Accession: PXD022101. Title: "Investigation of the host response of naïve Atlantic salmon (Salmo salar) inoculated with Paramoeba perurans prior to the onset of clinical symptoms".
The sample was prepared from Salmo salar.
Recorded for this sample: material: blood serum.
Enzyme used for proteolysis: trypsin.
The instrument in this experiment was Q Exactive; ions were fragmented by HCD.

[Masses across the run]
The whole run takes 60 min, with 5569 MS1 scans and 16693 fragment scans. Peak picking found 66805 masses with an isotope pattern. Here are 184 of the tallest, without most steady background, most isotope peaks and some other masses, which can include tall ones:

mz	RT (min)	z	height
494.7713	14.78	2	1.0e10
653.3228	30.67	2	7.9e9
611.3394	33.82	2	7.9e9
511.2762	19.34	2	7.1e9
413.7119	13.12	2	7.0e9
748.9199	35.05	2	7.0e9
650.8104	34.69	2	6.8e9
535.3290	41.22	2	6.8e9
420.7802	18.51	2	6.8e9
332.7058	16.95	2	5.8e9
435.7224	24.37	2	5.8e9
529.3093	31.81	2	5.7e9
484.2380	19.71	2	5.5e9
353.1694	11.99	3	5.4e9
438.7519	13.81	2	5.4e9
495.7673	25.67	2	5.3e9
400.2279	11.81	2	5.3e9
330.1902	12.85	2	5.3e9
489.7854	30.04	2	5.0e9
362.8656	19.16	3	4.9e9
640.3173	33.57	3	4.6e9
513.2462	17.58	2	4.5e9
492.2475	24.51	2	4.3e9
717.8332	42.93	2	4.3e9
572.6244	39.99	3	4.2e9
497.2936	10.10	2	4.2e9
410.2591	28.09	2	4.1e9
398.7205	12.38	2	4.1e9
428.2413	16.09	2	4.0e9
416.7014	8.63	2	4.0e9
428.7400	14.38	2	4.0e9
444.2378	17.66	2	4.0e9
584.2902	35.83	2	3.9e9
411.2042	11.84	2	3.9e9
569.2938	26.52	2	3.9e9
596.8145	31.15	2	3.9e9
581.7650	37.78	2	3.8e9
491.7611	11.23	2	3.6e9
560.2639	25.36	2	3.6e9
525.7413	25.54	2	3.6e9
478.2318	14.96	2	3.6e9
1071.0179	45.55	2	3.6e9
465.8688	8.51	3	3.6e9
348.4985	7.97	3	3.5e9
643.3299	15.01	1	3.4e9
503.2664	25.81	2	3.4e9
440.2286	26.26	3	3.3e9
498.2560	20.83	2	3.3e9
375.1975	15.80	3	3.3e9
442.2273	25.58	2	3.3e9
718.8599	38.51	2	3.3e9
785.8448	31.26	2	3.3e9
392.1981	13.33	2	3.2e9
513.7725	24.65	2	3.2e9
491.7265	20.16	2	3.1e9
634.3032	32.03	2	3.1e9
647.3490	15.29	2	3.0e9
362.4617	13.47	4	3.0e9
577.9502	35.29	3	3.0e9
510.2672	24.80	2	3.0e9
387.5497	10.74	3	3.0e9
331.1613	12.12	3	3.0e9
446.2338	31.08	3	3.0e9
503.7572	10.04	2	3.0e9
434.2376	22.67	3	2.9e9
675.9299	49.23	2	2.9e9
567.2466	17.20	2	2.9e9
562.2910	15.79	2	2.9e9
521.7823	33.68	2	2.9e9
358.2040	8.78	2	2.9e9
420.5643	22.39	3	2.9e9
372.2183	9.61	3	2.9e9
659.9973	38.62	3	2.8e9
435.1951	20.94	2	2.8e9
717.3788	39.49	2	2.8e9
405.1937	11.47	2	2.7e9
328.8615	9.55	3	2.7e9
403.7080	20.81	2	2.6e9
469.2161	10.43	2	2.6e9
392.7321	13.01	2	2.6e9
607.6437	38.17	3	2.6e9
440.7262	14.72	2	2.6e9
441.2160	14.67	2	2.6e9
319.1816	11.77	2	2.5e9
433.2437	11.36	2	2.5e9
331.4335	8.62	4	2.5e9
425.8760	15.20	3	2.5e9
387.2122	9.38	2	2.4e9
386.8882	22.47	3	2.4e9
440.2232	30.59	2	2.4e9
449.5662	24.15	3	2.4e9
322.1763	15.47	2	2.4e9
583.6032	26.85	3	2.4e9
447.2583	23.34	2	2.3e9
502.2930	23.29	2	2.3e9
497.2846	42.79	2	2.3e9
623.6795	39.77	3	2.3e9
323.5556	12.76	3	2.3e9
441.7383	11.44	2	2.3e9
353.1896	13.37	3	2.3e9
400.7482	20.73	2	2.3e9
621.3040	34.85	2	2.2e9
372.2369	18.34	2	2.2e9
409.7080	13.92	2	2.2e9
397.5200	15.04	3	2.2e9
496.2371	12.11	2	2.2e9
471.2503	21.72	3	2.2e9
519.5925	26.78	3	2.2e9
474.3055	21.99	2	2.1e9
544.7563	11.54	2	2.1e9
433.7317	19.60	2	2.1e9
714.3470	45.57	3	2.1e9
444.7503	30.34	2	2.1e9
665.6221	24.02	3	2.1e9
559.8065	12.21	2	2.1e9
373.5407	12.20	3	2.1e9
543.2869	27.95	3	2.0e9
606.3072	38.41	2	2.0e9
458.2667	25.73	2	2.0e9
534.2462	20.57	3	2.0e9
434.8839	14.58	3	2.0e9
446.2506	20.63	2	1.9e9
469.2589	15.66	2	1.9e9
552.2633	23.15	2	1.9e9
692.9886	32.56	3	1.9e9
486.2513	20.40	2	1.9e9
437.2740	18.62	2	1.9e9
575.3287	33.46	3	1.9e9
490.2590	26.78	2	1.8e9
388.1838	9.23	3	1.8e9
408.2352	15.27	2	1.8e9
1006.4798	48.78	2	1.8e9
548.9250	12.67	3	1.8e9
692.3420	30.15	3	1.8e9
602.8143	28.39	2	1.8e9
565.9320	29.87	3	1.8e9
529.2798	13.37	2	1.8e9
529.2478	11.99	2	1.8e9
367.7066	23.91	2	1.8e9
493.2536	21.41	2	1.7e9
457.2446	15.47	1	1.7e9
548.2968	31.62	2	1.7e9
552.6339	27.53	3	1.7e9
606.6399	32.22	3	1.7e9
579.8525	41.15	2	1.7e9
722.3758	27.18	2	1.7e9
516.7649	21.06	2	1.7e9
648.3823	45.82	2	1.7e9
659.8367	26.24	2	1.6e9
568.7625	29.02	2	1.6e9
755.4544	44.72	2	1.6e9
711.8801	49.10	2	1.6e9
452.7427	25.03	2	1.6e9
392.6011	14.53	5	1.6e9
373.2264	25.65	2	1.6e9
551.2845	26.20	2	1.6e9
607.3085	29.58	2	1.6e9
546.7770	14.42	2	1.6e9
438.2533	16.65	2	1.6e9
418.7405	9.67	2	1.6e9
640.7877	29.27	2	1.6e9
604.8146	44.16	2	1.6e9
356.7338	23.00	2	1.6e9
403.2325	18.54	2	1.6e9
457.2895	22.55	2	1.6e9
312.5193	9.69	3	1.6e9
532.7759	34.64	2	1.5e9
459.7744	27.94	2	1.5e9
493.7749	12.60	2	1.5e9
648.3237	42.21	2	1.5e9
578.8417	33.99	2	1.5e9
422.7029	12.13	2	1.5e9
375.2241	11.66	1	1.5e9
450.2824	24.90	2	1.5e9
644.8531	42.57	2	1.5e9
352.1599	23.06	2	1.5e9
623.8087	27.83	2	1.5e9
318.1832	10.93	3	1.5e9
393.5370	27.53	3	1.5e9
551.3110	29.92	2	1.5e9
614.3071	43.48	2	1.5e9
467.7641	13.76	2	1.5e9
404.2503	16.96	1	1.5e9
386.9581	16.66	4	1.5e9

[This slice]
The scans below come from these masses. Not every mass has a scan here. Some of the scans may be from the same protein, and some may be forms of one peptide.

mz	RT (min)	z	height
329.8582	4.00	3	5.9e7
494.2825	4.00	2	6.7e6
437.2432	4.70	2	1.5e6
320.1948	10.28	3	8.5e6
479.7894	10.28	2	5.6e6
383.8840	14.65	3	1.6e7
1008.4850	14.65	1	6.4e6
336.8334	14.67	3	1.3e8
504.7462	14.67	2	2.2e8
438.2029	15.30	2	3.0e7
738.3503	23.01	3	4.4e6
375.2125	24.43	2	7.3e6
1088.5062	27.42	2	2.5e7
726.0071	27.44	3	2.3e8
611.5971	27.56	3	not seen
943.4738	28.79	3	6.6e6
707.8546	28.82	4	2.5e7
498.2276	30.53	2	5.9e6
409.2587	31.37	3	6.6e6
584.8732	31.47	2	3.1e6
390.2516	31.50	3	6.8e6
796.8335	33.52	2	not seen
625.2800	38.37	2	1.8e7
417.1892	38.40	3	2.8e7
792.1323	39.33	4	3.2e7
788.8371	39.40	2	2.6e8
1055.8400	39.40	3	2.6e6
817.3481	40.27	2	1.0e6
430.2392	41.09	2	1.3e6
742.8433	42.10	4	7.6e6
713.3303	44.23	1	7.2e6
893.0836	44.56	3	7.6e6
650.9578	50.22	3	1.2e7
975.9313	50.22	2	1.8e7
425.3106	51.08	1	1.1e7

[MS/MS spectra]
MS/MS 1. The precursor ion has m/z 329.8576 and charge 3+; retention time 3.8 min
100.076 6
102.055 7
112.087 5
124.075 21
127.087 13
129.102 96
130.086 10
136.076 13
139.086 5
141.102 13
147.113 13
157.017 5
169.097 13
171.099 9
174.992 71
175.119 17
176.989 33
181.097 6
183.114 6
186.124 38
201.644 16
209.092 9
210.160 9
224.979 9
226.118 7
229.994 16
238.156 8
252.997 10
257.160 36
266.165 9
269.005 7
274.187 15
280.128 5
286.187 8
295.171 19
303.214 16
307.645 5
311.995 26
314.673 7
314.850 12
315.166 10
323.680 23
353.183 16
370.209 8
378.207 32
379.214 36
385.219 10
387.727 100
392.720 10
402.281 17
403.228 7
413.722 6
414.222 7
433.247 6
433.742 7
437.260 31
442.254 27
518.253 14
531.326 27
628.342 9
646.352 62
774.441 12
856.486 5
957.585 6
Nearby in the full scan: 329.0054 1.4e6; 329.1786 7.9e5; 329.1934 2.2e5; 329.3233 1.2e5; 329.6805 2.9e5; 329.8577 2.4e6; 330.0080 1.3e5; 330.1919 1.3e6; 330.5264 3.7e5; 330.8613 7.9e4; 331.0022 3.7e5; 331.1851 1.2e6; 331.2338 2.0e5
Putative IDs:
#1 NVKDEVRK | secure, 99%
Source protein: Fibrinogen beta chain (LOC106578170, A0A1S3NAJ7)
Interpreted peaks: 147.11: y1 | 303.21: y2 | 402.28: y3 | 201.64: y3++ | 531.33: y4 | 266.17: y4++ | 646.35: y5 | 323.68: y5++ | 774.44: y6 | 387.73: y6++ | 437.26: y7++ | 129.10: y1-H2O | 130.09: y1-NH3 | 286.19: y2-NH3 | 257.16: y4-H2O++ | 628.34: y5-H2O | 314.67: y5-H2O++ | 315.17: y5-NH3++ | 379.21: y6-NH3++ | 856.49: y7-NH3 | 186.12: a2 | 385.22: int EVR | 102.06: imm. E | 112.09: imm. R-NH3

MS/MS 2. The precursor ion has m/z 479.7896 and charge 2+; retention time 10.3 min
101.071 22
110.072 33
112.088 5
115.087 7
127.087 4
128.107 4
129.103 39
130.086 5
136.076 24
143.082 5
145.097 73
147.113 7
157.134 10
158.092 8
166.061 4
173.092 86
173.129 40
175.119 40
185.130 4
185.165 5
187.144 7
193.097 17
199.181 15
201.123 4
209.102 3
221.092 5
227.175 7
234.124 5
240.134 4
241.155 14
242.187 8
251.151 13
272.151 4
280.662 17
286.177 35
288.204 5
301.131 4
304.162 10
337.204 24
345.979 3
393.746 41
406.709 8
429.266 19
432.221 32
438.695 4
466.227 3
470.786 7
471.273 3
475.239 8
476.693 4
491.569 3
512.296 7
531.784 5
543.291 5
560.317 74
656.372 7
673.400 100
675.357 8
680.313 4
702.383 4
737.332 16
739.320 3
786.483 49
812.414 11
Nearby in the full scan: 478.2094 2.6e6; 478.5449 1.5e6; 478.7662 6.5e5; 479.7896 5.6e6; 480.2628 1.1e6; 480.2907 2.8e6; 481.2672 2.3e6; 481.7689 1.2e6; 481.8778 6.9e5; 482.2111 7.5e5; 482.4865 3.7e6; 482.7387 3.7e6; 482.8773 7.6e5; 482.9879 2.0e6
Putative IDs:
#1 TAILKQER | secure, 99%
Source protein: a variant or close relative of Fibrinogen beta chain (LOC106578170, A0A1S3NAJ7)
Interpreted peaks: 175.12: y1 | 304.16: y2 | 432.22: y3 | 560.32: y4 | 280.66: y4++ | 673.40: y5 | 337.20: y5++ | 786.48: y6 | 393.75: y6++ | 429.27: y7++ | 173.09: b2 | 286.18: b3 | 158.09: y1-NH3 | 543.29: y4-NH3 | 272.15: y4-NH3++ | 656.37: y5-NH3 | 145.10: a2 | 470.79: precursor-H2O++ | 471.27: precursor-NH3++ | 157.13: int AI-CO | 185.13: int AI | 199.18: int IL-CO | 227.18: int IL | 242.19: int LK | 101.07: imm. Q | 112.09: imm. R-NH3

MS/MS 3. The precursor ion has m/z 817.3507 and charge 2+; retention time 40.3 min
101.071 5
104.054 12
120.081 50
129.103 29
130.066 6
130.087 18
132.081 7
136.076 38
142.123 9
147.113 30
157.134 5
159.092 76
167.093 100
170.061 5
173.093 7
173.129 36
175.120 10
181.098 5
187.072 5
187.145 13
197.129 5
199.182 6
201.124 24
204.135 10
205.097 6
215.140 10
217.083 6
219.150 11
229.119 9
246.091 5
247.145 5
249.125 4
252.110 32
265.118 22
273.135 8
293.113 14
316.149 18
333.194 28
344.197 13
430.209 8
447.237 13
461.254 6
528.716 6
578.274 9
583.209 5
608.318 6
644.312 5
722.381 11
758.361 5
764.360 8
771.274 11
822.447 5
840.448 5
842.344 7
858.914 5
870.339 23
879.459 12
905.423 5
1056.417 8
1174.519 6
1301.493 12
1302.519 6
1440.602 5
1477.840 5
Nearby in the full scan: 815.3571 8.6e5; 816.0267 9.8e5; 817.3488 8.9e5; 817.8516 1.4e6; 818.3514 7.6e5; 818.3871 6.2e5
Putative IDs:
#1 H[+57.0215]GTDDGMVWMNWK | favoured, 65%
#2 [+57.0215]-HGTDDGMVWMNWK | outside chance, 5%
The fragments leave the site open.
Source protein: Fibrinogen beta chain (LOC106578170, A0A1S3NAJ7), if the peptide is right
Interpreted peaks for the leading candidate: 147.11: y1 | 333.19: y2 | 447.24: y3 | 578.27: y4 | 764.36: y5 | 252.11: b2 | 583.21: b5 | 771.27: b7 | 870.34: b8 | 1056.42: b9 | 528.72: b9++ | 1301.49: b11 | 129.10: y1-H2O | 130.09: y1-NH3 | 430.21: y3-NH3 | 167.09: a1 | 842.34: a8 | 217.08: int TD | 246.09: int MN | 104.05: imm. M | 159.09: imm. W

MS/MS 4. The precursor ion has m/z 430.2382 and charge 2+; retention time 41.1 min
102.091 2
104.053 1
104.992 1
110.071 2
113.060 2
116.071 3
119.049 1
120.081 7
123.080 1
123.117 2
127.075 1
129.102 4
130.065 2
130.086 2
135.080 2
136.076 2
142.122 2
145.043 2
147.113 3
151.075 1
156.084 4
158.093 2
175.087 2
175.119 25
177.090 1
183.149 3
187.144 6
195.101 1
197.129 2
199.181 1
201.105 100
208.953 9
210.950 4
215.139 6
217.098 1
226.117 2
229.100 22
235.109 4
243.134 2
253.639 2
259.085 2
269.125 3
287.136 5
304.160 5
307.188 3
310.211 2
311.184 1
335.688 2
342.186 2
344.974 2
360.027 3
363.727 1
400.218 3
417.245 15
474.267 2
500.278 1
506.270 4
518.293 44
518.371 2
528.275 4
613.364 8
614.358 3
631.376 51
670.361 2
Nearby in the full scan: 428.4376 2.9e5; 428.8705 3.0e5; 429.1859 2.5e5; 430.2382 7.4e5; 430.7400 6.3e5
Putative IDs:
#1 PMLTNGVK | probable, 95%
Source protein: Class I histocompatibility antigen, F10 alpha chain isoform X1 (LOC106588377, A0A1S3PZX3)
Interpreted peaks: 147.11: y1 | 417.25: y4 | 518.29: y5 | 631.38: y6 | 229.10: b2 | 342.19: b3 | 129.10: y1-H2O | 130.09: y1-NH3 | 400.22: y4-NH3 | 500.28: y5-H2O | 613.36: y6-H2O | 307.19: y6-H2O++ | 201.11: a2 | 187.14: int LT-CO | 197.13: int LT-H2O | 215.14: int LT | 104.05: imm. M

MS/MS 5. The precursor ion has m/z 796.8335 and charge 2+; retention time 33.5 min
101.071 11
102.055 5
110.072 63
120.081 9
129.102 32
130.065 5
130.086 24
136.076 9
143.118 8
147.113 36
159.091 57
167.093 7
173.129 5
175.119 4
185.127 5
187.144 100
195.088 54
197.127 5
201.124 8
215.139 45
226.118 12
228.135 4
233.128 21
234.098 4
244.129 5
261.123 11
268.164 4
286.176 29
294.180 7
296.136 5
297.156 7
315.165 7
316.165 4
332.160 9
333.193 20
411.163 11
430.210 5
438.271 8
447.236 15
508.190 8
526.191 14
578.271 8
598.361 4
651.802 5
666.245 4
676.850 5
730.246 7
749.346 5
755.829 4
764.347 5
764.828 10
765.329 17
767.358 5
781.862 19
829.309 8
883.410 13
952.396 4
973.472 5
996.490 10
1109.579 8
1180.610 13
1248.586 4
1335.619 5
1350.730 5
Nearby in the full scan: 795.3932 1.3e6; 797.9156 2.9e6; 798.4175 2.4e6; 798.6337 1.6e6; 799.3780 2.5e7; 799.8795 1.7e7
Putative IDs:
#1 HGTDDGM[+15.9949]VWMNWK | secure, 99%
Source protein: Fibrinogen beta chain (LOC106578170, A0A1S3NAJ7)
Interpreted peaks: 147.11: y1 | 333.19: y2 | 447.24: y3 | 578.27: y4 | 764.35: y5 | 195.09: b2 | 296.14: b3 | 411.16: b4 | 526.19: b5 | 730.25: b7 | 829.31: b8 | 129.10: y1-H2O | 130.09: y1-NH3 | 316.17: y2-NH3 | 430.21: y3-NH3 | 666.25: b7-CH4SO | 167.09: a2 | 110.07: imm. H | 159.09: imm. W

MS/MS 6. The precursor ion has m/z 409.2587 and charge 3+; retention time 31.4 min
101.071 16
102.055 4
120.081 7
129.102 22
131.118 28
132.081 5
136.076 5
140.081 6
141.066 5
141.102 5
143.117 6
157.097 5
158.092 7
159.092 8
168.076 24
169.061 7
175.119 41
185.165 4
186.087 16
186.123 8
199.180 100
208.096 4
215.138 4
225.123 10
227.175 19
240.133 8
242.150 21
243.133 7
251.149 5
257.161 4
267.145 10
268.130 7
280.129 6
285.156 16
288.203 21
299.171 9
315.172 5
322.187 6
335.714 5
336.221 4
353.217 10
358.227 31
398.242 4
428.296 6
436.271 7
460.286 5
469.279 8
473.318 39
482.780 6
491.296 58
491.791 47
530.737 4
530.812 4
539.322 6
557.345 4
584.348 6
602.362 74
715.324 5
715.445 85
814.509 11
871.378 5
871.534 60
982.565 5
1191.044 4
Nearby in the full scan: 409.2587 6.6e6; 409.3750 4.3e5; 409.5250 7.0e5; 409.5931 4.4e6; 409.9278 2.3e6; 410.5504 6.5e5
Putative IDs:
#1 ILQGVLEK[+57.0215]IR | favoured, 75%
Source protein: Fibrinogen beta chain (LOC106578170, A0A1S3NAJ7), if the peptide is right
Interpreted peaks: 175.12: y1 | 288.20: y2 | 473.32: y3 | 602.36: y4 | 715.45: y5 | 358.23: y5++ | 814.51: y6 | 871.53: y7 | 436.27: y7++ | 227.18: b2 | 158.09: y1-NH3 | 584.35: y4-H2O | 982.57: y8-NH3 | 491.30: y8-H2O++ | 491.79: y8-NH3++ | 199.18: a2 | 129.10: int GV-CO | 157.10: int GV | 186.09: int QG | 215.14: int LE-CO | 225.12: int LE-H2O | 242.15: int LQ | 243.13: int LE | 285.16: int QGV | 299.17: int LQG | 398.24: int LQGV | 101.07: imm. Q | 102.06: imm. E

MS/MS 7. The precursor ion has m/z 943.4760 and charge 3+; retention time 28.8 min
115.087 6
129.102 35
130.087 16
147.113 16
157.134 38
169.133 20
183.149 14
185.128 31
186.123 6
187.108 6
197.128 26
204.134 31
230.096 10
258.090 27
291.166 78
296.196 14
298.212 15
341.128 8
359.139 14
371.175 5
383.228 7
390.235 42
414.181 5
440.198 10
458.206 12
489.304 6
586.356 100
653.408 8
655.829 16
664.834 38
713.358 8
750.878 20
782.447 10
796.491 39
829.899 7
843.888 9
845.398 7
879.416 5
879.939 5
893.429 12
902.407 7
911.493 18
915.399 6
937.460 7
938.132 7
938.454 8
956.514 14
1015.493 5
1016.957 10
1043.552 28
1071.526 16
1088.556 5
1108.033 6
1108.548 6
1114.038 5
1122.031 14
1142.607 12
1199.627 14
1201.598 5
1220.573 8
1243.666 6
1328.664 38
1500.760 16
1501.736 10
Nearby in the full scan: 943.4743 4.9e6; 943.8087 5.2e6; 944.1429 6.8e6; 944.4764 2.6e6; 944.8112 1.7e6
Putative IDs:
#1 AILAQREEC[+57.0215]KEPC[+57.0215]TVSC[+57.0215]PIPVVSGK | secure, 99%
Source protein: Fibrinogen beta chain (LOC106578170, A0A1S3NAJ7)
Interpreted peaks: 147.11: y1 | 204.13: y2 | 291.17: y3 | 390.24: y4 | 489.30: y5 | 586.36: y6 | 796.49: y8 | 956.51: y9 | 1043.55: y10 | 1142.61: y11 | 1243.67: y12 | 1500.76: y14 | 750.88: y14++ | 185.13: b2 | 298.21: b3 | 653.41: b6 | 782.45: b7 | 911.49: b8 | 1071.53: b9 | 1199.63: b10 | 1328.66: b11 | 664.83: b11++ | 713.36: b12++ | 843.89: b14++ | 893.43: b15++ | 1016.96: b17++ | 1122.03: b19++ | 129.10: y1-H2O | 130.09: y1-NH3 | 186.12: y2-H2O | 187.11: y2-NH3 | 655.83: b11-H2O++ | 157.13: a2 | 937.46: precursor-H2O+++ | 169.13: int PV-CO | 197.13: int PV | 230.10: int PC[+57.0215]-CO | 258.09: int PC[+57.0215] | 296.20: int PVV | 341.13: int PC[+57.0215]T-H2O | 359.14: int PC[+57.0215]T | 371.18: int C[+57.0215]PI | 383.23: int PVVS | 458.21: int PC[+57.0215]TV

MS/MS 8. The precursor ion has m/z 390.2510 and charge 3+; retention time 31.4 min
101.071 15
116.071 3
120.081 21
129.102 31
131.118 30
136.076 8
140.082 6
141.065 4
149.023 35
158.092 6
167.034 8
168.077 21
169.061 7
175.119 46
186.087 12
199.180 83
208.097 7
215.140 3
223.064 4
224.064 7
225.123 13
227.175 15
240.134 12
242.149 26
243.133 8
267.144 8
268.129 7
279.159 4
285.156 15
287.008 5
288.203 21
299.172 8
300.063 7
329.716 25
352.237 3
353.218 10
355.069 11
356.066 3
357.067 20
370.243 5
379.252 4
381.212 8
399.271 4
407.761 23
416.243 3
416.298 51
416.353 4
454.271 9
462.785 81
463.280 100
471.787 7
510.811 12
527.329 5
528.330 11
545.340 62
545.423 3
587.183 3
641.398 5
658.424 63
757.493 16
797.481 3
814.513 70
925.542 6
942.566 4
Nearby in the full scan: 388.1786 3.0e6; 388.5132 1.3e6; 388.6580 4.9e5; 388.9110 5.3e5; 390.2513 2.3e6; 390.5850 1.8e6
Putative IDs:
#1 ILQGVLEKIR | secure, 99%
Source protein: Fibrinogen beta chain (LOC106578170, A0A1S3NAJ7)
Interpreted peaks: 175.12: y1 | 288.20: y2 | 416.30: y3 | 545.34: y4 | 658.42: y5 | 329.72: y5++ | 757.49: y6 | 379.25: y6++ | 814.51: y7 | 407.76: y7++ | 942.57: y8 | 471.79: y8++ | 528.33: y9++ | 227.18: b2 | 158.09: y1-NH3 | 399.27: y3-NH3 | 527.33: y4-H2O | 641.40: y5-NH3 | 370.24: y6-H2O++ | 797.48: y7-NH3 | 925.54: y8-NH3 | 462.79: y8-H2O++ | 463.28: y8-NH3++ | 199.18: a2 | 186.09: int QG | 215.14: int LE-CO | 225.12: int LE-H2O | 242.15: int LQ | 243.13: int LE | 285.16: int QGV | 299.17: int LQG | 101.07: imm. Q

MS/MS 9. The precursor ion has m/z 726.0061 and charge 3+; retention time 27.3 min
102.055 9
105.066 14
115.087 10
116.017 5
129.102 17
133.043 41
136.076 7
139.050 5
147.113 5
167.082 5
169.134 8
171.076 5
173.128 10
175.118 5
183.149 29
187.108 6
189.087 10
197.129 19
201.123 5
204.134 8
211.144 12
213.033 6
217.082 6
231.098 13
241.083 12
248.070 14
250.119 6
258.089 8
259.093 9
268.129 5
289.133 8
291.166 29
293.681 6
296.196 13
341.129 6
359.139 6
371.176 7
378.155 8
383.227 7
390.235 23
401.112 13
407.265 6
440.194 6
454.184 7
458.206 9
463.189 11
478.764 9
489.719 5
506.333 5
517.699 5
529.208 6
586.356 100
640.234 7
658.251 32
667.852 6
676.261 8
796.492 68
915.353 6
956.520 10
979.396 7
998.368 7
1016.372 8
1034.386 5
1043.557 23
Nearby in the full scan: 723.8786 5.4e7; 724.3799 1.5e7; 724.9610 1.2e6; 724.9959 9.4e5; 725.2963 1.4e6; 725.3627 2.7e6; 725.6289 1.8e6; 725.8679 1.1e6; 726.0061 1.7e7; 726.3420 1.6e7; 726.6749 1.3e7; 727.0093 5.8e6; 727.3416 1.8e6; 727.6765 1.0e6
Compared with scan 7, the neutral mass is about 652.41 Da lighter. The peaks in common include scan 7's y1, y2, y3, y4, y6, y8, y9 and y10. Shifted by that mass: that scan's b11 to 676.26 (b5 here).
Putative IDs:
#1 EEC[+57.0215]KEPC[+57.0215]TVSC[+57.0215]PIPVVSGK | secure, 99%
Source protein: Fibrinogen beta chain (LOC106578170, A0A1S3NAJ7)
Interpreted peaks: 147.11: y1 | 204.13: y2 | 291.17: y3 | 390.24: y4 | 586.36: y6 | 293.68: y6++ | 796.49: y8 | 956.52: y9 | 478.76: y9++ | 1043.56: y10 | 259.09: b2 | 676.26: b5 | 1034.39: b8 | 517.70: b8++ | 129.10: y1-H2O | 187.11: y2-NH3 | 241.08: b2-H2O | 401.11: b3-H2O | 529.21: b4-H2O | 658.25: b5-H2O | 378.16: b6-H2O++ | 1016.37: b8-H2O | 102.06: a1 | 231.10: a2 | 169.13: int PV-CO | 173.13: int TV-CO | 183.15: int PI-CO | 197.13: int PV | 201.12: int TV | 211.14: int PI | 248.07: int SC[+57.0215] | 258.09: int PC[+57.0215] | 289.13: int C[+57.0215]K | 296.20: int PVV | 341.13: int PC[+57.0215]T-H2O | 359.14: int PC[+57.0215]T | 371.18: int C[+57.0215]PI | 383.23: int PVVS | 407.27: int PIPV | 458.21: int PC[+57.0215]TV | 506.33: int PIPVV | 133.04: imm. C(cam)

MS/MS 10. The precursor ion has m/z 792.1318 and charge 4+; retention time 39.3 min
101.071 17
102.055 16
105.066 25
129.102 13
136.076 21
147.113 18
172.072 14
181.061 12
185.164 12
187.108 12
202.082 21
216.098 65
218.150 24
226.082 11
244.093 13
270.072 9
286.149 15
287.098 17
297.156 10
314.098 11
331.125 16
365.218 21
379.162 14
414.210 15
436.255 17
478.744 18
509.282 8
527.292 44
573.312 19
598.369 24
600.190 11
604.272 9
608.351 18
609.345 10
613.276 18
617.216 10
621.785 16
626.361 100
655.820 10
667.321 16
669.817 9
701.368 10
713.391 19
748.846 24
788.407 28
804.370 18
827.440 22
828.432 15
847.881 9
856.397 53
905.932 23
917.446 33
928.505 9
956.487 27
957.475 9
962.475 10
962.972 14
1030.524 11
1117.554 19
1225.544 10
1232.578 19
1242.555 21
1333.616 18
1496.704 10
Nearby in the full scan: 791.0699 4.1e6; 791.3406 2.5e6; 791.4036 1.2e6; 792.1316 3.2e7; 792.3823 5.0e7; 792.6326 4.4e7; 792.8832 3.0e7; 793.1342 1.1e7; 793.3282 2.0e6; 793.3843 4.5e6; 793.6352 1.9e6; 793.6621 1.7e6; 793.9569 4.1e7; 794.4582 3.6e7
Putative IDs:
#1 ERQLVSNENGDLVSQYTDSLESQHAFAK | secure, 99%
Source protein: Fibrinogen beta chain (LOC106578170, A0A1S3NAJ7)
Interpreted peaks: 147.11: y1 | 218.15: y2 | 365.22: y3 | 436.26: y4 | 573.31: y5 | 701.37: y6 | 788.41: y7 | 917.45: y8 | 1030.52: y9 | 1117.55: y10 | 1232.58: y11 | 1333.62: y12 | 667.32: y12++ | 1496.70: y13 | 748.85: y13++ | 856.40: y15++ | 905.93: y16++ | 962.48: y17++ | 286.15: b2 | 414.21: b3 | 527.29: b4 | 626.36: b5 | 713.39: b6 | 827.44: b7 | 956.49: b8 | 478.74: b8++ | 1242.56: b11 | 621.79: b11++ | 129.10: y1-H2O | 804.37: y14-NH3++ | 847.88: y15-NH3++ | 509.28: b4-H2O | 608.35: b5-H2O | 609.35: b5-NH3 | 1225.54: b11-NH3 | 613.28: b11-NH3++ | 669.82: b12-NH3++ | 102.06: a1 | 598.37: a5 | 172.07: int NG | 187.11: int VS | 202.08: int SN | 216.10: int SQ | 226.08: int NE-H2O | 244.09: int NE | 287.10: int NGD | 331.13: int SNE | 379.16: int SQY | 101.07: imm. Q | 136.08: imm. Y | 962.97: y17++ M+1

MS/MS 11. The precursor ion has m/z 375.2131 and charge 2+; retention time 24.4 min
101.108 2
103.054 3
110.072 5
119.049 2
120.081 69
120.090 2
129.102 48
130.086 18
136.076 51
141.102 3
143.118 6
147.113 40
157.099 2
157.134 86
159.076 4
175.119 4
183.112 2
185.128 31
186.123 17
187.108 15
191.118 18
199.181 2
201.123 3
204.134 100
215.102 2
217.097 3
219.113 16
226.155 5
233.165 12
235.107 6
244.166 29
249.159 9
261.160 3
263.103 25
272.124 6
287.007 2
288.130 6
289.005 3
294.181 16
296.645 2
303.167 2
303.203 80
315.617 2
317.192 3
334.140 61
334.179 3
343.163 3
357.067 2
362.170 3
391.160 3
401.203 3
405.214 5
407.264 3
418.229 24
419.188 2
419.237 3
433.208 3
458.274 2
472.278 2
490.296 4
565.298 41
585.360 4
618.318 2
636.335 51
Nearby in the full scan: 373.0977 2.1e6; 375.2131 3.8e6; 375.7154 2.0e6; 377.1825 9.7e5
Putative IDs:
#1 IAFDVGK | secure, 99%
Source protein: Fibrinogen beta chain (LOC106578170, A0A1S3NAJ7)
Interpreted peaks: 147.11: y1 | 204.13: y2 | 303.20: y3 | 418.23: y4 | 565.30: y5 | 636.34: y6 | 185.13: b2 | 129.10: y1-H2O | 130.09: y1-NH3 | 186.12: y2-H2O | 187.11: y2-NH3 | 401.20: y4-NH3 | 157.13: a2 | 157.10: int VG | 191.12: int AF-CO | 215.10: int DV | 219.11: int AF | 235.11: int FD-CO | 263.10: int FD | 272.12: int DVG | 334.14: int AFD | 362.17: int FDV | 433.21: int AFDV | 101.11: imm. K | 120.08: imm. F

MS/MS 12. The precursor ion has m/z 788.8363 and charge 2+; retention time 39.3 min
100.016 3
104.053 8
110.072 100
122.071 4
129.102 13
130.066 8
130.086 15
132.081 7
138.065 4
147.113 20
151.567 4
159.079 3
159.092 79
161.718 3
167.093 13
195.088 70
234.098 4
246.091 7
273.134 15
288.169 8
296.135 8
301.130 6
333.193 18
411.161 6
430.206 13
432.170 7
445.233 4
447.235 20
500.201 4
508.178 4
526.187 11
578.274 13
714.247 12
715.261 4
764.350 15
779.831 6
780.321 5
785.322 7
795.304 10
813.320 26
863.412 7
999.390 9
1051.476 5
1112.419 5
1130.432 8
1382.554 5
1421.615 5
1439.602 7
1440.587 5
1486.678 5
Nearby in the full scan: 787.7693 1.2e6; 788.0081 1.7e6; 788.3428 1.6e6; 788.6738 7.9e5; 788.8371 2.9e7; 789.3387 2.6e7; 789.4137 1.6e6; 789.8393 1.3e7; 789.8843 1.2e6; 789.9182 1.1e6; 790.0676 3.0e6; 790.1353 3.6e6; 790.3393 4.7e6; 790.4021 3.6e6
Relative to scan 5, the neutral mass is about 15.99 Da lighter. The peaks in common include scan 5's b3, b4, b5, y1, y2, y3, y4 and y5. Shifted by that mass: that scan's b7 to 714.25, b8 to 813.32.
Putative IDs:
#1 HGTDDGMVWMNWK | secure, 99%
Source protein: Fibrinogen beta chain (LOC106578170, A0A1S3NAJ7)
Interpreted peaks: 147.11: y1 | 333.19: y2 | 447.24: y3 | 578.27: y4 | 764.35: y5 | 863.41: y6 | 1051.48: y8 | 1439.60: y12 | 195.09: b2 | 296.14: b3 | 411.16: b4 | 526.19: b5 | 714.25: b7 | 813.32: b8 | 999.39: b9 | 500.20: b9++ | 1130.43: b10 | 129.10: y1-H2O | 130.09: y1-NH3 | 430.21: y3-NH3 | 1421.62: y12-H2O | 508.18: b5-H2O | 795.30: b8-H2O | 1112.42: b10-H2O | 167.09: a2 | 785.32: a8 | 779.83: precursor-H2O++ | 780.32: precursor-NH3++ | 246.09: int MN | 273.13: int NW-CO | 301.13: int NW | 432.17: int WMN | 104.05: imm. M | 110.07: imm. H | 159.09: imm. W

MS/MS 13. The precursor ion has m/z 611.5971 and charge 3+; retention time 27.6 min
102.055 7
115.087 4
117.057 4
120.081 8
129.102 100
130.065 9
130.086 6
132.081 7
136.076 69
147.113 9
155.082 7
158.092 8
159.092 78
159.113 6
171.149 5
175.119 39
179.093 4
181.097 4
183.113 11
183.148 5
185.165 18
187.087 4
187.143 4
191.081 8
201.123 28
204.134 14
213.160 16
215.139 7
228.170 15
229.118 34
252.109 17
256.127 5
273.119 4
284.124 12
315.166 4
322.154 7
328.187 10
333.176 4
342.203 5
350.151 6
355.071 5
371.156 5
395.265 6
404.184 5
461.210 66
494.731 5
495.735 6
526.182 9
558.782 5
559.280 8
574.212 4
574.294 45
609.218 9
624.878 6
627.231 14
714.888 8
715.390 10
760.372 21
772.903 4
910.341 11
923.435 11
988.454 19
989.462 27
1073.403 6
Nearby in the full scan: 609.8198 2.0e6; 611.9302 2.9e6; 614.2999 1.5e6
Putative IDs:
#1 GH[+57.0215]C[+57.0215]NTPGEYWLGNDR | uncertain, 55%
#2 [+57.0215]-GHC[+57.0215]NTPGEYWLGNDR | outside chance, 15%
The fragments leave the site open.
Source protein: Fibrinogen beta chain (LOC106578170, A0A1S3NAJ7), if the peptide is right
Interpreted peaks for the leading candidate: 175.12: y1 | 404.18: y3 | 461.21: y4 | 574.29: y5 | 760.37: y6 | 923.44: y7 | 252.11: b2 | 526.18: b4 | 627.23: b5 | 910.34: b8 | 1073.40: b9 | 158.09: y1-NH3 | 273.12: y2-NH3 | 609.22: b5-H2O | 155.08: int PG | 256.13: int TPG | 284.12: int PGE | 322.15: int YW-CO | 350.15: int YW | 102.06: imm. E | 136.08: imm. Y | 159.09: imm. W

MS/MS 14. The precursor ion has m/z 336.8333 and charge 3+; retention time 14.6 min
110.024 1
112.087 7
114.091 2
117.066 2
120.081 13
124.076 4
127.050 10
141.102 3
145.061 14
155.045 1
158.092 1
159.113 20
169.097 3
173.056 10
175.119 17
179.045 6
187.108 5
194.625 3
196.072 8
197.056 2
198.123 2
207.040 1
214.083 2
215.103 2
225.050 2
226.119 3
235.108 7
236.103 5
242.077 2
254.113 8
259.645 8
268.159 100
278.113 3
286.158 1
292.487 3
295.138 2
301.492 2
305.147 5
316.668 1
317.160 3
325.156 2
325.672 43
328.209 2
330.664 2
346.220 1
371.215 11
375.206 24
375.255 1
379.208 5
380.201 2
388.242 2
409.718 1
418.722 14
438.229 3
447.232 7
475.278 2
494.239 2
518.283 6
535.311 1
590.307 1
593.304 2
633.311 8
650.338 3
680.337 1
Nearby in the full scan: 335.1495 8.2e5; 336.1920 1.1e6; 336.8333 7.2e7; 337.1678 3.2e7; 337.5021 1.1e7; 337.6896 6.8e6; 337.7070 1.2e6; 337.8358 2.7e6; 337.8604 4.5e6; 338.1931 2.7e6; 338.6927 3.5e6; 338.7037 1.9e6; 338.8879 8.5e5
Putative IDs:
#1 DGSVDFGRR | secure, 99%
Source protein: Fibrinogen beta chain (LOC106578170, A0A1S3NAJ7)
Interpreted peaks: 175.12: y1 | 388.24: y3 | 194.63: y3++ | 535.31: y4 | 268.16: y4++ | 650.34: y5 | 325.67: y5++ | 375.21: y6++ | 418.72: y7++ | 447.23: y8++ | 173.06: b2 | 158.09: y1-NH3 | 371.22: y3-NH3 | 518.28: y4-NH3 | 259.65: y4-NH3++ | 633.31: y5-NH3 | 316.67: y5-H2O++ | 317.16: y5-NH3++ | 409.72: y7-H2O++ | 438.23: y8-H2O++ | 155.05: b2-H2O | 242.08: b3-H2O | 145.06: a2 | 159.11: int SV-CO | 169.10: int SV-H2O | 187.11: int SV | 215.10: int VD | 112.09: imm. R-NH3 | 120.08: imm. F

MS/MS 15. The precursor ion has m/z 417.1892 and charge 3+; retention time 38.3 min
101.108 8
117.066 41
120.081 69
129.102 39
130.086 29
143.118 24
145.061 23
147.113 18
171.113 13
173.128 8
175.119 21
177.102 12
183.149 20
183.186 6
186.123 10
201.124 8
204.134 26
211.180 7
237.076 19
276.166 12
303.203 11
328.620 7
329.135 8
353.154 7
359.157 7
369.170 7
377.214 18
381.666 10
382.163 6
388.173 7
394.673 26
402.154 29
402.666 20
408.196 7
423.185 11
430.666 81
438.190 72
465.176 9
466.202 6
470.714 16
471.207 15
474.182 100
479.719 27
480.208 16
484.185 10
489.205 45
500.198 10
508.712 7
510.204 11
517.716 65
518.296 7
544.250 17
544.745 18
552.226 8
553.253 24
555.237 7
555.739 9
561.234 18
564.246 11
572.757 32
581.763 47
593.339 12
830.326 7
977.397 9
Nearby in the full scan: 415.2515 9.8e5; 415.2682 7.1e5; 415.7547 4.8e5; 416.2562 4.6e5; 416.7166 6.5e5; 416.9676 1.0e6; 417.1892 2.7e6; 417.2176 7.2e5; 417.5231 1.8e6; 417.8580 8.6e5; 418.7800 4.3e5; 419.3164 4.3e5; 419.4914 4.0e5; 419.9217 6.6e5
Against scan 11, the neutral mass is about 500.13 Da heavier. Shared peaks include scan 11's y1, y2 and y3.
Putative IDs:
#1 SGFGNIAFDVGK plus a calcium ion in place of two protons (+37.947 Da), site not determined | probable, 90%
Source protein: Fibrinogen beta chain (LOC106578170, A0A1S3NAJ7)
Interpreted peaks: 147.11: y1 | 204.13: y2 | 303.20: y3 | 479.72: y9++ | 553.25: y10++ | 369.17: y10+++ | 581.76: y11++ | 145.06: b2 | 129.10: y1-H2O | 130.09: y1-NH3 | 186.12: y2-H2O | 329.14: y6-NH3++ | 470.71: y9-H2O++ | 471.21: y9-NH3++ | 544.25: y10-H2O++ | 544.75: y10-NH3++ | 572.76: y11-H2O++ | 117.07: a2 | 101.11: imm. K | 120.08: imm. F

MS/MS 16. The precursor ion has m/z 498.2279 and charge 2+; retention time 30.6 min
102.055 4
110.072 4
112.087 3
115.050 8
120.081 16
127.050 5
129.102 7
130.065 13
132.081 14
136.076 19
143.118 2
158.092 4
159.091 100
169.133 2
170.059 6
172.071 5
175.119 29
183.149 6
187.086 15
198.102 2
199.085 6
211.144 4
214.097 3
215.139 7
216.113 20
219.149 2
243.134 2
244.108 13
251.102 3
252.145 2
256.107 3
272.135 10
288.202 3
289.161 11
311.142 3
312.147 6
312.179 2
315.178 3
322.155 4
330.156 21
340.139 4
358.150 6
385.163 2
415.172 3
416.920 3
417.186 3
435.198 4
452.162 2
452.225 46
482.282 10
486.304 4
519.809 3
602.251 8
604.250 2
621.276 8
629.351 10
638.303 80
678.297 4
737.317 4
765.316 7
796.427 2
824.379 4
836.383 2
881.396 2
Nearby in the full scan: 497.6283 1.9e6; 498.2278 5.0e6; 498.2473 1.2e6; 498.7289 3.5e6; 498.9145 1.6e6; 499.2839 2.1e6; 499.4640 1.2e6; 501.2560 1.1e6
Putative IDs:
#1 GGGWWYNR | secure, 99%
Source protein: Fibrinogen beta chain (LOC106578170, A0A1S3NAJ7)
Interpreted peaks: 175.12: y1 | 289.16: y2 | 452.23: y3 | 638.30: y4 | 824.38: y5 | 881.40: y6 | 115.05: b2 | 172.07: b3 | 358.15: b4 | 158.09: y1-NH3 | 272.14: y2-NH3 | 435.20: y3-NH3 | 621.28: y4-NH3 | 311.14: y4-NH3++ | 340.14: b4-H2O | 330.16: a4 | 216.11: int GW-CO | 244.11: int GW | 112.09: imm. R-NH3 | 136.08: imm. Y | 159.09: imm. W

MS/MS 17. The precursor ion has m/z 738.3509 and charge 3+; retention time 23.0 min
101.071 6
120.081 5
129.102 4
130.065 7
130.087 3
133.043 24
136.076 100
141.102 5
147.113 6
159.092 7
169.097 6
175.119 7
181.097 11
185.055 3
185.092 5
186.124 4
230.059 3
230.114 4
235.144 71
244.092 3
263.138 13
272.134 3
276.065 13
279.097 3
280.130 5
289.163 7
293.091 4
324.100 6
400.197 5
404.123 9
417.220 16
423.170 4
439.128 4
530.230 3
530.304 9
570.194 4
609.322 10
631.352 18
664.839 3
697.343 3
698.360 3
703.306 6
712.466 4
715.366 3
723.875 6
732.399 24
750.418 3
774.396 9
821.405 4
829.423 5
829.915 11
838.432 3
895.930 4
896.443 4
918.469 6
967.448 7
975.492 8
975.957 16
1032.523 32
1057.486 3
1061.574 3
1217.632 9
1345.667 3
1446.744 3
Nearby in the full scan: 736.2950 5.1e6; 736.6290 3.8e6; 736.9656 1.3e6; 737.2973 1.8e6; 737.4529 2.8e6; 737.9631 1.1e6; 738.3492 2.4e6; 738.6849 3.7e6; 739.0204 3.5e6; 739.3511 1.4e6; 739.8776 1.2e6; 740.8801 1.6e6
Putative IDs:
#1 VYC[+57.0215]DQTTQK[+57.0215]GGWTTIQNR | probable, 90%
Source protein: Fibrinogen beta chain (LOC106578170, A0A1S3NAJ7)
Interpreted peaks: 175.12: y1 | 289.16: y2 | 417.22: y3 | 530.30: y4 | 631.35: y5 | 732.40: y6 | 918.47: y7 | 975.49: y8 | 1032.52: y9 | 1217.63: y10 | 609.32: y10++ | 1446.74: y12 | 723.88: y12++ | 774.40: y13++ | 838.43: y14++ | 895.93: y15++ | 975.96: y16++ | 1057.49: y17++ | 263.14: b2 | 423.17: b3 | 272.13: y2-NH3 | 400.20: y3-NH3 | 715.37: y6-NH3 | 664.84: y11-NH3++ | 829.42: y14-H2O++ | 829.92: y14-NH3++ | 967.45: y16-NH3++ | 235.14: a2 | 230.11: int QT | 244.09: int DQ | 276.07: int C[+57.0215]D | 324.10: int YC[+57.0215] | 404.12: int C[+57.0215]DQ | 439.13: int YC[+57.0215]D | 101.07: imm. Q | 133.04: imm. C(cam) | 136.08: imm. Y | 159.09: imm. W

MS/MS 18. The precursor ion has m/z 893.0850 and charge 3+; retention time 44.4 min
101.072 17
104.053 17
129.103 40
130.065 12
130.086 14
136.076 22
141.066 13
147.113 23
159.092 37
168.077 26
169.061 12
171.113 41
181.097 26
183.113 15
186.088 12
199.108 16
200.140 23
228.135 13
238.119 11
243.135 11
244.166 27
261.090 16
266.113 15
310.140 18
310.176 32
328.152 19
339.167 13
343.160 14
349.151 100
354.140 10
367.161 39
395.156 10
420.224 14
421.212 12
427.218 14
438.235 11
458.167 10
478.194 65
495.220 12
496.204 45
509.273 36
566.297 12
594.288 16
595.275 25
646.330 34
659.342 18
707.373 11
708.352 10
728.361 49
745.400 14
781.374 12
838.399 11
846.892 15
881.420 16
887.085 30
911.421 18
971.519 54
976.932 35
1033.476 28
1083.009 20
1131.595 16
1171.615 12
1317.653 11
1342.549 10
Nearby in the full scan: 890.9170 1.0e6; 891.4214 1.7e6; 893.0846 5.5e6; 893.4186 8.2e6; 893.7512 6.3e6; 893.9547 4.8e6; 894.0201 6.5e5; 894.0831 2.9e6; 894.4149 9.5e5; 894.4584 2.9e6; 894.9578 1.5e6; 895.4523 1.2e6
Putative IDs:
#1 QGPTEVLMEMEDWSGNKVHAQYK | secure, 99%
Source protein: Fibrinogen beta chain (LOC106578170, A0A1S3NAJ7)
Interpreted peaks: 147.11: y1 | 310.18: y2 | 438.24: y3 | 509.27: y4 | 646.33: y5 | 745.40: y6 | 1131.60: y10 | 566.30: y10++ | 1317.65: y11 | 659.34: y11++ | 781.37: y13++ | 846.89: y14++ | 911.42: y15++ | 976.93: y16++ | 1033.48: y17++ | 1083.01: y18++ | 186.09: b2 | 129.10: y1-H2O | 130.09: y1-NH3 | 420.22: y3-H2O | 421.21: y3-NH3 | 168.08: b2-H2O | 169.06: b2-NH3 | 266.11: b3-NH3 | 367.16: b4-NH3 | 495.22: b5-H2O | 496.20: b5-NH3 | 594.29: b6-H2O | 595.28: b6-NH3 | 707.37: b7-H2O | 708.35: b7-NH3 | 1342.55: b12-H2O | 101.07: a1 | 887.09: precursor-H2O+++ | 171.11: int PT-CO | 181.10: int PT-H2O | 199.11: int PT | 261.09: int ME | 310.14: int PTE-H2O | 328.15: int PTE | 427.22: int PTEV | 104.05: imm. M | 136.08: imm. Y | 159.09: imm. W

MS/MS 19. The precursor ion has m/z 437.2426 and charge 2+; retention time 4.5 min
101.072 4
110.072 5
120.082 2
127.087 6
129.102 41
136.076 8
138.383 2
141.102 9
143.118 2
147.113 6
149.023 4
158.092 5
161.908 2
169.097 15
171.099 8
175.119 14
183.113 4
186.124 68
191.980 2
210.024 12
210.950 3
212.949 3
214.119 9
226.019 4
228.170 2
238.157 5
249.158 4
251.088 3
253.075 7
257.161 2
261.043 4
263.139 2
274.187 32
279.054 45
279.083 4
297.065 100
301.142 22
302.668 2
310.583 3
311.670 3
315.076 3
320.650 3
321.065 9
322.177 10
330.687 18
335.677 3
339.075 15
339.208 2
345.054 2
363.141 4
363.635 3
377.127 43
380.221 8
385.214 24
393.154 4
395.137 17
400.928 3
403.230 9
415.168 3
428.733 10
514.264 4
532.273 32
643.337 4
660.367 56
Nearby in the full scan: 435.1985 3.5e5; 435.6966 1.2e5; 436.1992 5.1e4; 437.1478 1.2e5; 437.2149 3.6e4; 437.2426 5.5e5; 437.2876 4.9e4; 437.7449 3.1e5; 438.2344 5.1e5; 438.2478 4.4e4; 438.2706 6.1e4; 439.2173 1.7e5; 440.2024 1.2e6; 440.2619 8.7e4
Putative IDs:
#1 NVKEEVR | secure, 99%
Source protein: a variant or close relative of Fibrinogen beta chain (LOC106578170, A0A1S3NAJ7)
Interpreted peaks: 175.12: y1 | 274.19: y2 | 403.23: y3 | 532.27: y4 | 660.37: y5 | 330.69: y5++ | 380.22: y6++ | 214.12: b2 | 158.09: y1-NH3 | 257.16: y2-NH3 | 514.26: y4-H2O | 643.34: y5-NH3 | 322.18: y5-NH3++ | 186.12: a2 | 428.73: precursor-NH3++

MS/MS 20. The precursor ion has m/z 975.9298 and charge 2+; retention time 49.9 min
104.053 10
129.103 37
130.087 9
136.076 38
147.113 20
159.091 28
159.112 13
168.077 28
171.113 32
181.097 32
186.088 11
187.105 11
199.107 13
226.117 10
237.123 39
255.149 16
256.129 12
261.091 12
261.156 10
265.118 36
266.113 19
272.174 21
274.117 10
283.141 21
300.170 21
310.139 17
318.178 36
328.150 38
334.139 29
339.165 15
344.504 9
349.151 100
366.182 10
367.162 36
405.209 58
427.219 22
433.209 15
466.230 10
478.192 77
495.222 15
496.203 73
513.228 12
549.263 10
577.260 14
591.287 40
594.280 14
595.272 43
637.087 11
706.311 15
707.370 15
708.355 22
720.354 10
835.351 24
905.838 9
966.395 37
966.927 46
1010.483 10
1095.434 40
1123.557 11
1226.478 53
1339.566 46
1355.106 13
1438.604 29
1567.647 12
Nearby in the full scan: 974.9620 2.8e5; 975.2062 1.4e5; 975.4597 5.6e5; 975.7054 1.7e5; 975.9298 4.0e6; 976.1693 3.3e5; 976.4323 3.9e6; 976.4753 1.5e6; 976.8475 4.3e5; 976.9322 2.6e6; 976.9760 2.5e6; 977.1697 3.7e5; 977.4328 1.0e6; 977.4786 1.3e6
Compared with scan 18, this peptide measures about 726.39 Da lighter. The peaks in common include that scan's b2 and y1. Moved by the same mass: that scan's y10 to 405.21 (y4 here).
Putative IDs:
#1 QGPTEVLMEMEDWSGNK | secure, 99%
Source protein: Fibrinogen beta chain (LOC106578170, A0A1S3NAJ7)
Interpreted peaks: 147.11: y1 | 261.16: y2 | 318.18: y3 | 405.21: y4 | 591.29: y5 | 706.31: y6 | 835.35: y7 | 966.40: y8 | 1095.43: y9 | 1226.48: y10 | 1339.57: y11 | 1567.65: y13 | 186.09: b2 | 283.14: b3 | 513.23: b5 | 129.10: y1-H2O | 130.09: y1-NH3 | 168.08: b2-H2O | 266.11: b3-NH3 | 366.18: b4-H2O | 367.16: b4-NH3 | 495.22: b5-H2O | 496.20: b5-NH3 | 594.28: b6-H2O | 595.27: b6-NH3 | 707.37: b7-H2O | 708.36: b7-NH3 | 255.15: a3 | 966.93: precursor-H2O++ | 171.11: int PT-CO | 181.10: int PT-H2O | 199.11: int PT | 256.13: int GPT | 261.09: int ME | 274.12: int WS | 310.14: int PTE-H2O | 328.15: int PTE | 427.22: int PTEV | 104.05: imm. M | 159.09: imm. W

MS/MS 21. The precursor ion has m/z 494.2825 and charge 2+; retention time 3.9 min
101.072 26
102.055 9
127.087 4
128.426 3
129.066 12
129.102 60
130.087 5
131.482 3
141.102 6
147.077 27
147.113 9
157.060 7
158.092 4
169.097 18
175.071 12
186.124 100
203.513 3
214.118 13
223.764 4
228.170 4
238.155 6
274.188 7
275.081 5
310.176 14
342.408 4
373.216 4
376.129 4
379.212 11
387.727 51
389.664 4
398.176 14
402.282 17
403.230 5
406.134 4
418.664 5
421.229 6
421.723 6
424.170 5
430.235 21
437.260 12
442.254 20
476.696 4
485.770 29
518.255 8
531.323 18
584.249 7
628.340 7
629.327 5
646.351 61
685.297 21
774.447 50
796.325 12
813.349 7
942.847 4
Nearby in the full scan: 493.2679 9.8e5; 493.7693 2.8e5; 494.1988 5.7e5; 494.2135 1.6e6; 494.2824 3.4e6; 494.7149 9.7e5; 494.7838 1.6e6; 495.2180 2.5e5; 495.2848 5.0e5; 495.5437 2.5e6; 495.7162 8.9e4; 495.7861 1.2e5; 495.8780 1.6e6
Same neutral mass as scan 1, in a different charge state and at about the same time. Shared peaks include that scan's y1, y3, y4, y5, y6, y6++ and y7++.
Putative IDs:
#1 NVKDEVRK | secure, 99%
Source protein: Fibrinogen beta chain (LOC106578170, A0A1S3NAJ7)
Interpreted peaks: 147.11: y1 | 402.28: y3 | 531.32: y4 | 646.35: y5 | 774.45: y6 | 387.73: y6++ | 437.26: y7++ | 214.12: b2 | 421.23: b7++ | 129.10: y1-H2O | 130.09: y1-NH3 | 628.34: y5-H2O | 629.33: y5-NH3 | 379.21: y6-NH3++ | 186.12: a2 | 485.77: precursor-NH3++ | 228.17: int VK | 102.06: imm. E

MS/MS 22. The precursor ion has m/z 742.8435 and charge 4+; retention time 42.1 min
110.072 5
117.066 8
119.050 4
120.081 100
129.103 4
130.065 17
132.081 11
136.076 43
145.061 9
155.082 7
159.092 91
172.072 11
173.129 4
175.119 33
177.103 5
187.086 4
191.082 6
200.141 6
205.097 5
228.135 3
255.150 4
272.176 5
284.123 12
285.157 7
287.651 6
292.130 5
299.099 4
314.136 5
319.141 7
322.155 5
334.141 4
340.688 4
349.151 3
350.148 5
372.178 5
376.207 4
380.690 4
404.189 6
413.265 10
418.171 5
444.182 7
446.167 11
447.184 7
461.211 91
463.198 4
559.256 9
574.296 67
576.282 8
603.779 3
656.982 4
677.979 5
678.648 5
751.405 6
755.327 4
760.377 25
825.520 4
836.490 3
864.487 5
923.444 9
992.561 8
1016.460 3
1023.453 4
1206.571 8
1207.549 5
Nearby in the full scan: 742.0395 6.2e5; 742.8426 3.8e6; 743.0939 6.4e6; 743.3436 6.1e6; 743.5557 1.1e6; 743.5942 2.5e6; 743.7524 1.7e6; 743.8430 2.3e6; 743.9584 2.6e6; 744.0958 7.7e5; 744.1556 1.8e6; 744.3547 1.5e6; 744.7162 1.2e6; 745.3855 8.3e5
Putative IDs:
#1 SGFGNIAFDVGKGHC[+57.0215]NTPGEYWLGNDR | probable, 90%
Source protein: Fibrinogen beta chain (LOC106578170, A0A1S3NAJ7)
Interpreted peaks: 175.12: y1 | 404.19: y3 | 461.21: y4 | 574.30: y5 | 287.65: y5++ | 760.38: y6 | 380.69: y6++ | 923.44: y7 | 1206.57: y10 | 603.78: y10++ | 145.06: b2 | 292.13: b3 | 349.15: b4 | 463.20: b5 | 576.28: b6 | 1023.45: b20++ | 444.18: y4-NH3 | 372.18: y6-NH3++ | 446.17: b5-NH3 | 559.26: b6-NH3 | 117.07: a2 | 155.08: int PG | 172.07: int GN | 177.10: int GF-CO | 200.14: int NI-CO | 205.10: int GF | 228.14: int NI | 284.12: int PGE | 285.16: int GNI | 319.14: int FGN | 322.16: int YW-CO | 334.14: int AFD | 350.15: int YW | 110.07: imm. H | 120.08: imm. F | 136.08: imm. Y | 159.09: imm. W

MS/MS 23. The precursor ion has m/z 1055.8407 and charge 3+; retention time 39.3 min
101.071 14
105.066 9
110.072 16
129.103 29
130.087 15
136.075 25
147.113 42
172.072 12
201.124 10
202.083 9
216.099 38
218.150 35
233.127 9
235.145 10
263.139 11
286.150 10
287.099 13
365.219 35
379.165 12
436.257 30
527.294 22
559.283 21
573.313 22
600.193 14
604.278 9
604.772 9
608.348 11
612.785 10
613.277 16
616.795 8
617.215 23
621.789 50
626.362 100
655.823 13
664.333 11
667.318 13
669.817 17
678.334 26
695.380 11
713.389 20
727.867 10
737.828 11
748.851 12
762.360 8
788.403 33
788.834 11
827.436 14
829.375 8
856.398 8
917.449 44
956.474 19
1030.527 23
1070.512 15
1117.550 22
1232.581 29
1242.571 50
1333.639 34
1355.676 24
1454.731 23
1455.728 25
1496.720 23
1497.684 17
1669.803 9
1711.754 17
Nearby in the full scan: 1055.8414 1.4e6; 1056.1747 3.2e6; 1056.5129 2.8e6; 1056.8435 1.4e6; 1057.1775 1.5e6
Same neutral mass as scan 10, at another charge and at about the same time. Shared peaks include scan 10's y9, y10, y11, y12, y12++, y13, y13++ and y15++.
Putative IDs:
#1 ERQLVSNENGDLVSQYTDSLESQHAFAK | secure, 99%
Source protein: Fibrinogen beta chain (LOC106578170, A0A1S3NAJ7)
Interpreted peaks: 147.11: y1 | 218.15: y2 | 365.22: y3 | 436.26: y4 | 573.31: y5 | 788.40: y7 | 917.45: y8 | 1030.53: y9 | 1117.55: y10 | 559.28: y10++ | 1232.58: y11 | 616.80: y11++ | 1333.64: y12 | 667.32: y12++ | 1496.72: y13 | 748.85: y13++ | 856.40: y15++ | 286.15: b2 | 527.29: b4 | 626.36: b5 | 713.39: b6 | 827.44: b7 | 956.47: b8 | 1070.51: b9 | 1242.57: b11 | 621.79: b11++ | 1355.68: b12 | 678.33: b12++ | 1454.73: b13 | 727.87: b13++ | 1669.80: b15 | 129.10: y1-H2O | 130.09: y1-NH3 | 201.12: y2-NH3 | 608.35: b5-H2O | 695.38: b6-H2O | 612.79: b11-H2O++ | 613.28: b11-NH3++ | 669.82: b12-NH3++ | 172.07: int NG | 202.08: int SN | 216.10: int SQ | 287.10: int NGD | 101.07: imm. Q | 110.07: imm. H | 136.08: imm. Y | 1455.73: b13 M+1

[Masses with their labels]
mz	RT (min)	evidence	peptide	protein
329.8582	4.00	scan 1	NVKDEVRK	Fibrinogen beta chain (A0A1S3NAJ7)
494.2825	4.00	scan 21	NVKDEVRK	Fibrinogen beta chain (A0A1S3NAJ7)
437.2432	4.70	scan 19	NVKEEVR	a variant or close relative of Fibrinogen beta chain (A0A1S3NAJ7)
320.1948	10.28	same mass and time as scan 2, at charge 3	TAILKQER	a variant or close relative of Fibrinogen beta chain (A0A1S3NAJ7)
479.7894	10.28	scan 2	TAILKQER	a variant or close relative of Fibrinogen beta chain (A0A1S3NAJ7)
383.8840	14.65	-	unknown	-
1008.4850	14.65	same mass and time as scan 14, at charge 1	DGSVDFGRR	Fibrinogen beta chain (A0A1S3NAJ7)
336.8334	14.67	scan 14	DGSVDFGRR	Fibrinogen beta chain (A0A1S3NAJ7)
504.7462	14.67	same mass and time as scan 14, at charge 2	DGSVDFGRR	Fibrinogen beta chain (A0A1S3NAJ7)
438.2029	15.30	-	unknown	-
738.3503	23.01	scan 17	VYC[+57.0215]DQTTQK[+57.0215]GGWTTIQNR	Fibrinogen beta chain (A0A1S3NAJ7)
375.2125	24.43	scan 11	IAFDVGK	Fibrinogen beta chain (A0A1S3NAJ7)
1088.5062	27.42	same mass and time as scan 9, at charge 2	EEC[+57.0215]KEPC[+57.0215]TVSC[+57.0215]PIPVVSGK	Fibrinogen beta chain (A0A1S3NAJ7)
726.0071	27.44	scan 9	EEC[+57.0215]KEPC[+57.0215]TVSC[+57.0215]PIPVVSGK	Fibrinogen beta chain (A0A1S3NAJ7)
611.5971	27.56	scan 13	GH[+57.0215]C[+57.0215]NTPGEYWLGNDR (uncertain)	Fibrinogen beta chain (A0A1S3NAJ7), if the peptide is right
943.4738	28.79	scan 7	AILAQREEC[+57.0215]KEPC[+57.0215]TVSC[+57.0215]PIPVVSGK	Fibrinogen beta chain (A0A1S3NAJ7)
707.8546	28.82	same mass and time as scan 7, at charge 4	AILAQREEC[+57.0215]KEPC[+57.0215]TVSC[+57.0215]PIPVVSGK	Fibrinogen beta chain (A0A1S3NAJ7)
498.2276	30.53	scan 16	GGGWWYNR	Fibrinogen beta chain (A0A1S3NAJ7)
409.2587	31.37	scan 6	ILQGVLEK[+57.0215]IR (uncertain)	Fibrinogen beta chain (A0A1S3NAJ7), if the peptide is right
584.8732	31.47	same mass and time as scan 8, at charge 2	ILQGVLEKIR	Fibrinogen beta chain (A0A1S3NAJ7)
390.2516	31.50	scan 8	ILQGVLEKIR	Fibrinogen beta chain (A0A1S3NAJ7)
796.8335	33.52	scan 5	HGTDDGM[+15.9949]VWMNWK	Fibrinogen beta chain (A0A1S3NAJ7)
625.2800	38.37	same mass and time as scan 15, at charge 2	SGFGNIAFDVGK, carrying a calcium ion in place of two protons (+37.947 Da) at an undetermined site	Fibrinogen beta chain (A0A1S3NAJ7)
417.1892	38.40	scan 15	SGFGNIAFDVGK plus a calcium ion in place of two protons (+37.947 Da), site not determined	Fibrinogen beta chain (A0A1S3NAJ7)
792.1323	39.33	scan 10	ERQLVSNENGDLVSQYTDSLESQHAFAK	Fibrinogen beta chain (A0A1S3NAJ7)
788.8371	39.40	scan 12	HGTDDGMVWMNWK	Fibrinogen beta chain (A0A1S3NAJ7)
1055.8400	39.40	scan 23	ERQLVSNENGDLVSQYTDSLESQHAFAK	Fibrinogen beta chain (A0A1S3NAJ7)
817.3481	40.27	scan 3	H[+57.0215]GTDDGMVWMNWK (uncertain)	Fibrinogen beta chain (A0A1S3NAJ7), if the peptide is right
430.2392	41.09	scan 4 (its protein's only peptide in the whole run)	PMLTNGVK	Class I histocompatibility antigen, F10 alpha chain isoform X1 (A0A1S3PZX3) (rests on one peptide)
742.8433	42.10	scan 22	SGFGNIAFDVGKGHC[+57.0215]NTPGEYWLGNDR	Fibrinogen beta chain (A0A1S3NAJ7)
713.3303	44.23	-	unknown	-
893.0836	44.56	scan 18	QGPTEVLMEMEDWSGNKVHAQYK	Fibrinogen beta chain (A0A1S3NAJ7)
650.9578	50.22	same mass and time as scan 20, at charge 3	QGPTEVLMEMEDWSGNK	Fibrinogen beta chain (A0A1S3NAJ7)
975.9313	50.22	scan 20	QGPTEVLMEMEDWSGNK	Fibrinogen beta chain (A0A1S3NAJ7)
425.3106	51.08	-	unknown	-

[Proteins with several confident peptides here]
- Scans 1, 2, 5, 7, 8, 9, 10, 11, 12, 14, 15, 16, 17, 18, 19, 20, 21, 22 and 23: 16 peptides of Fibrinogen beta chain (LOC106578170, A0A1S3NAJ7) or of its close relatives. Scans 3, 6 and 13 may belong here too.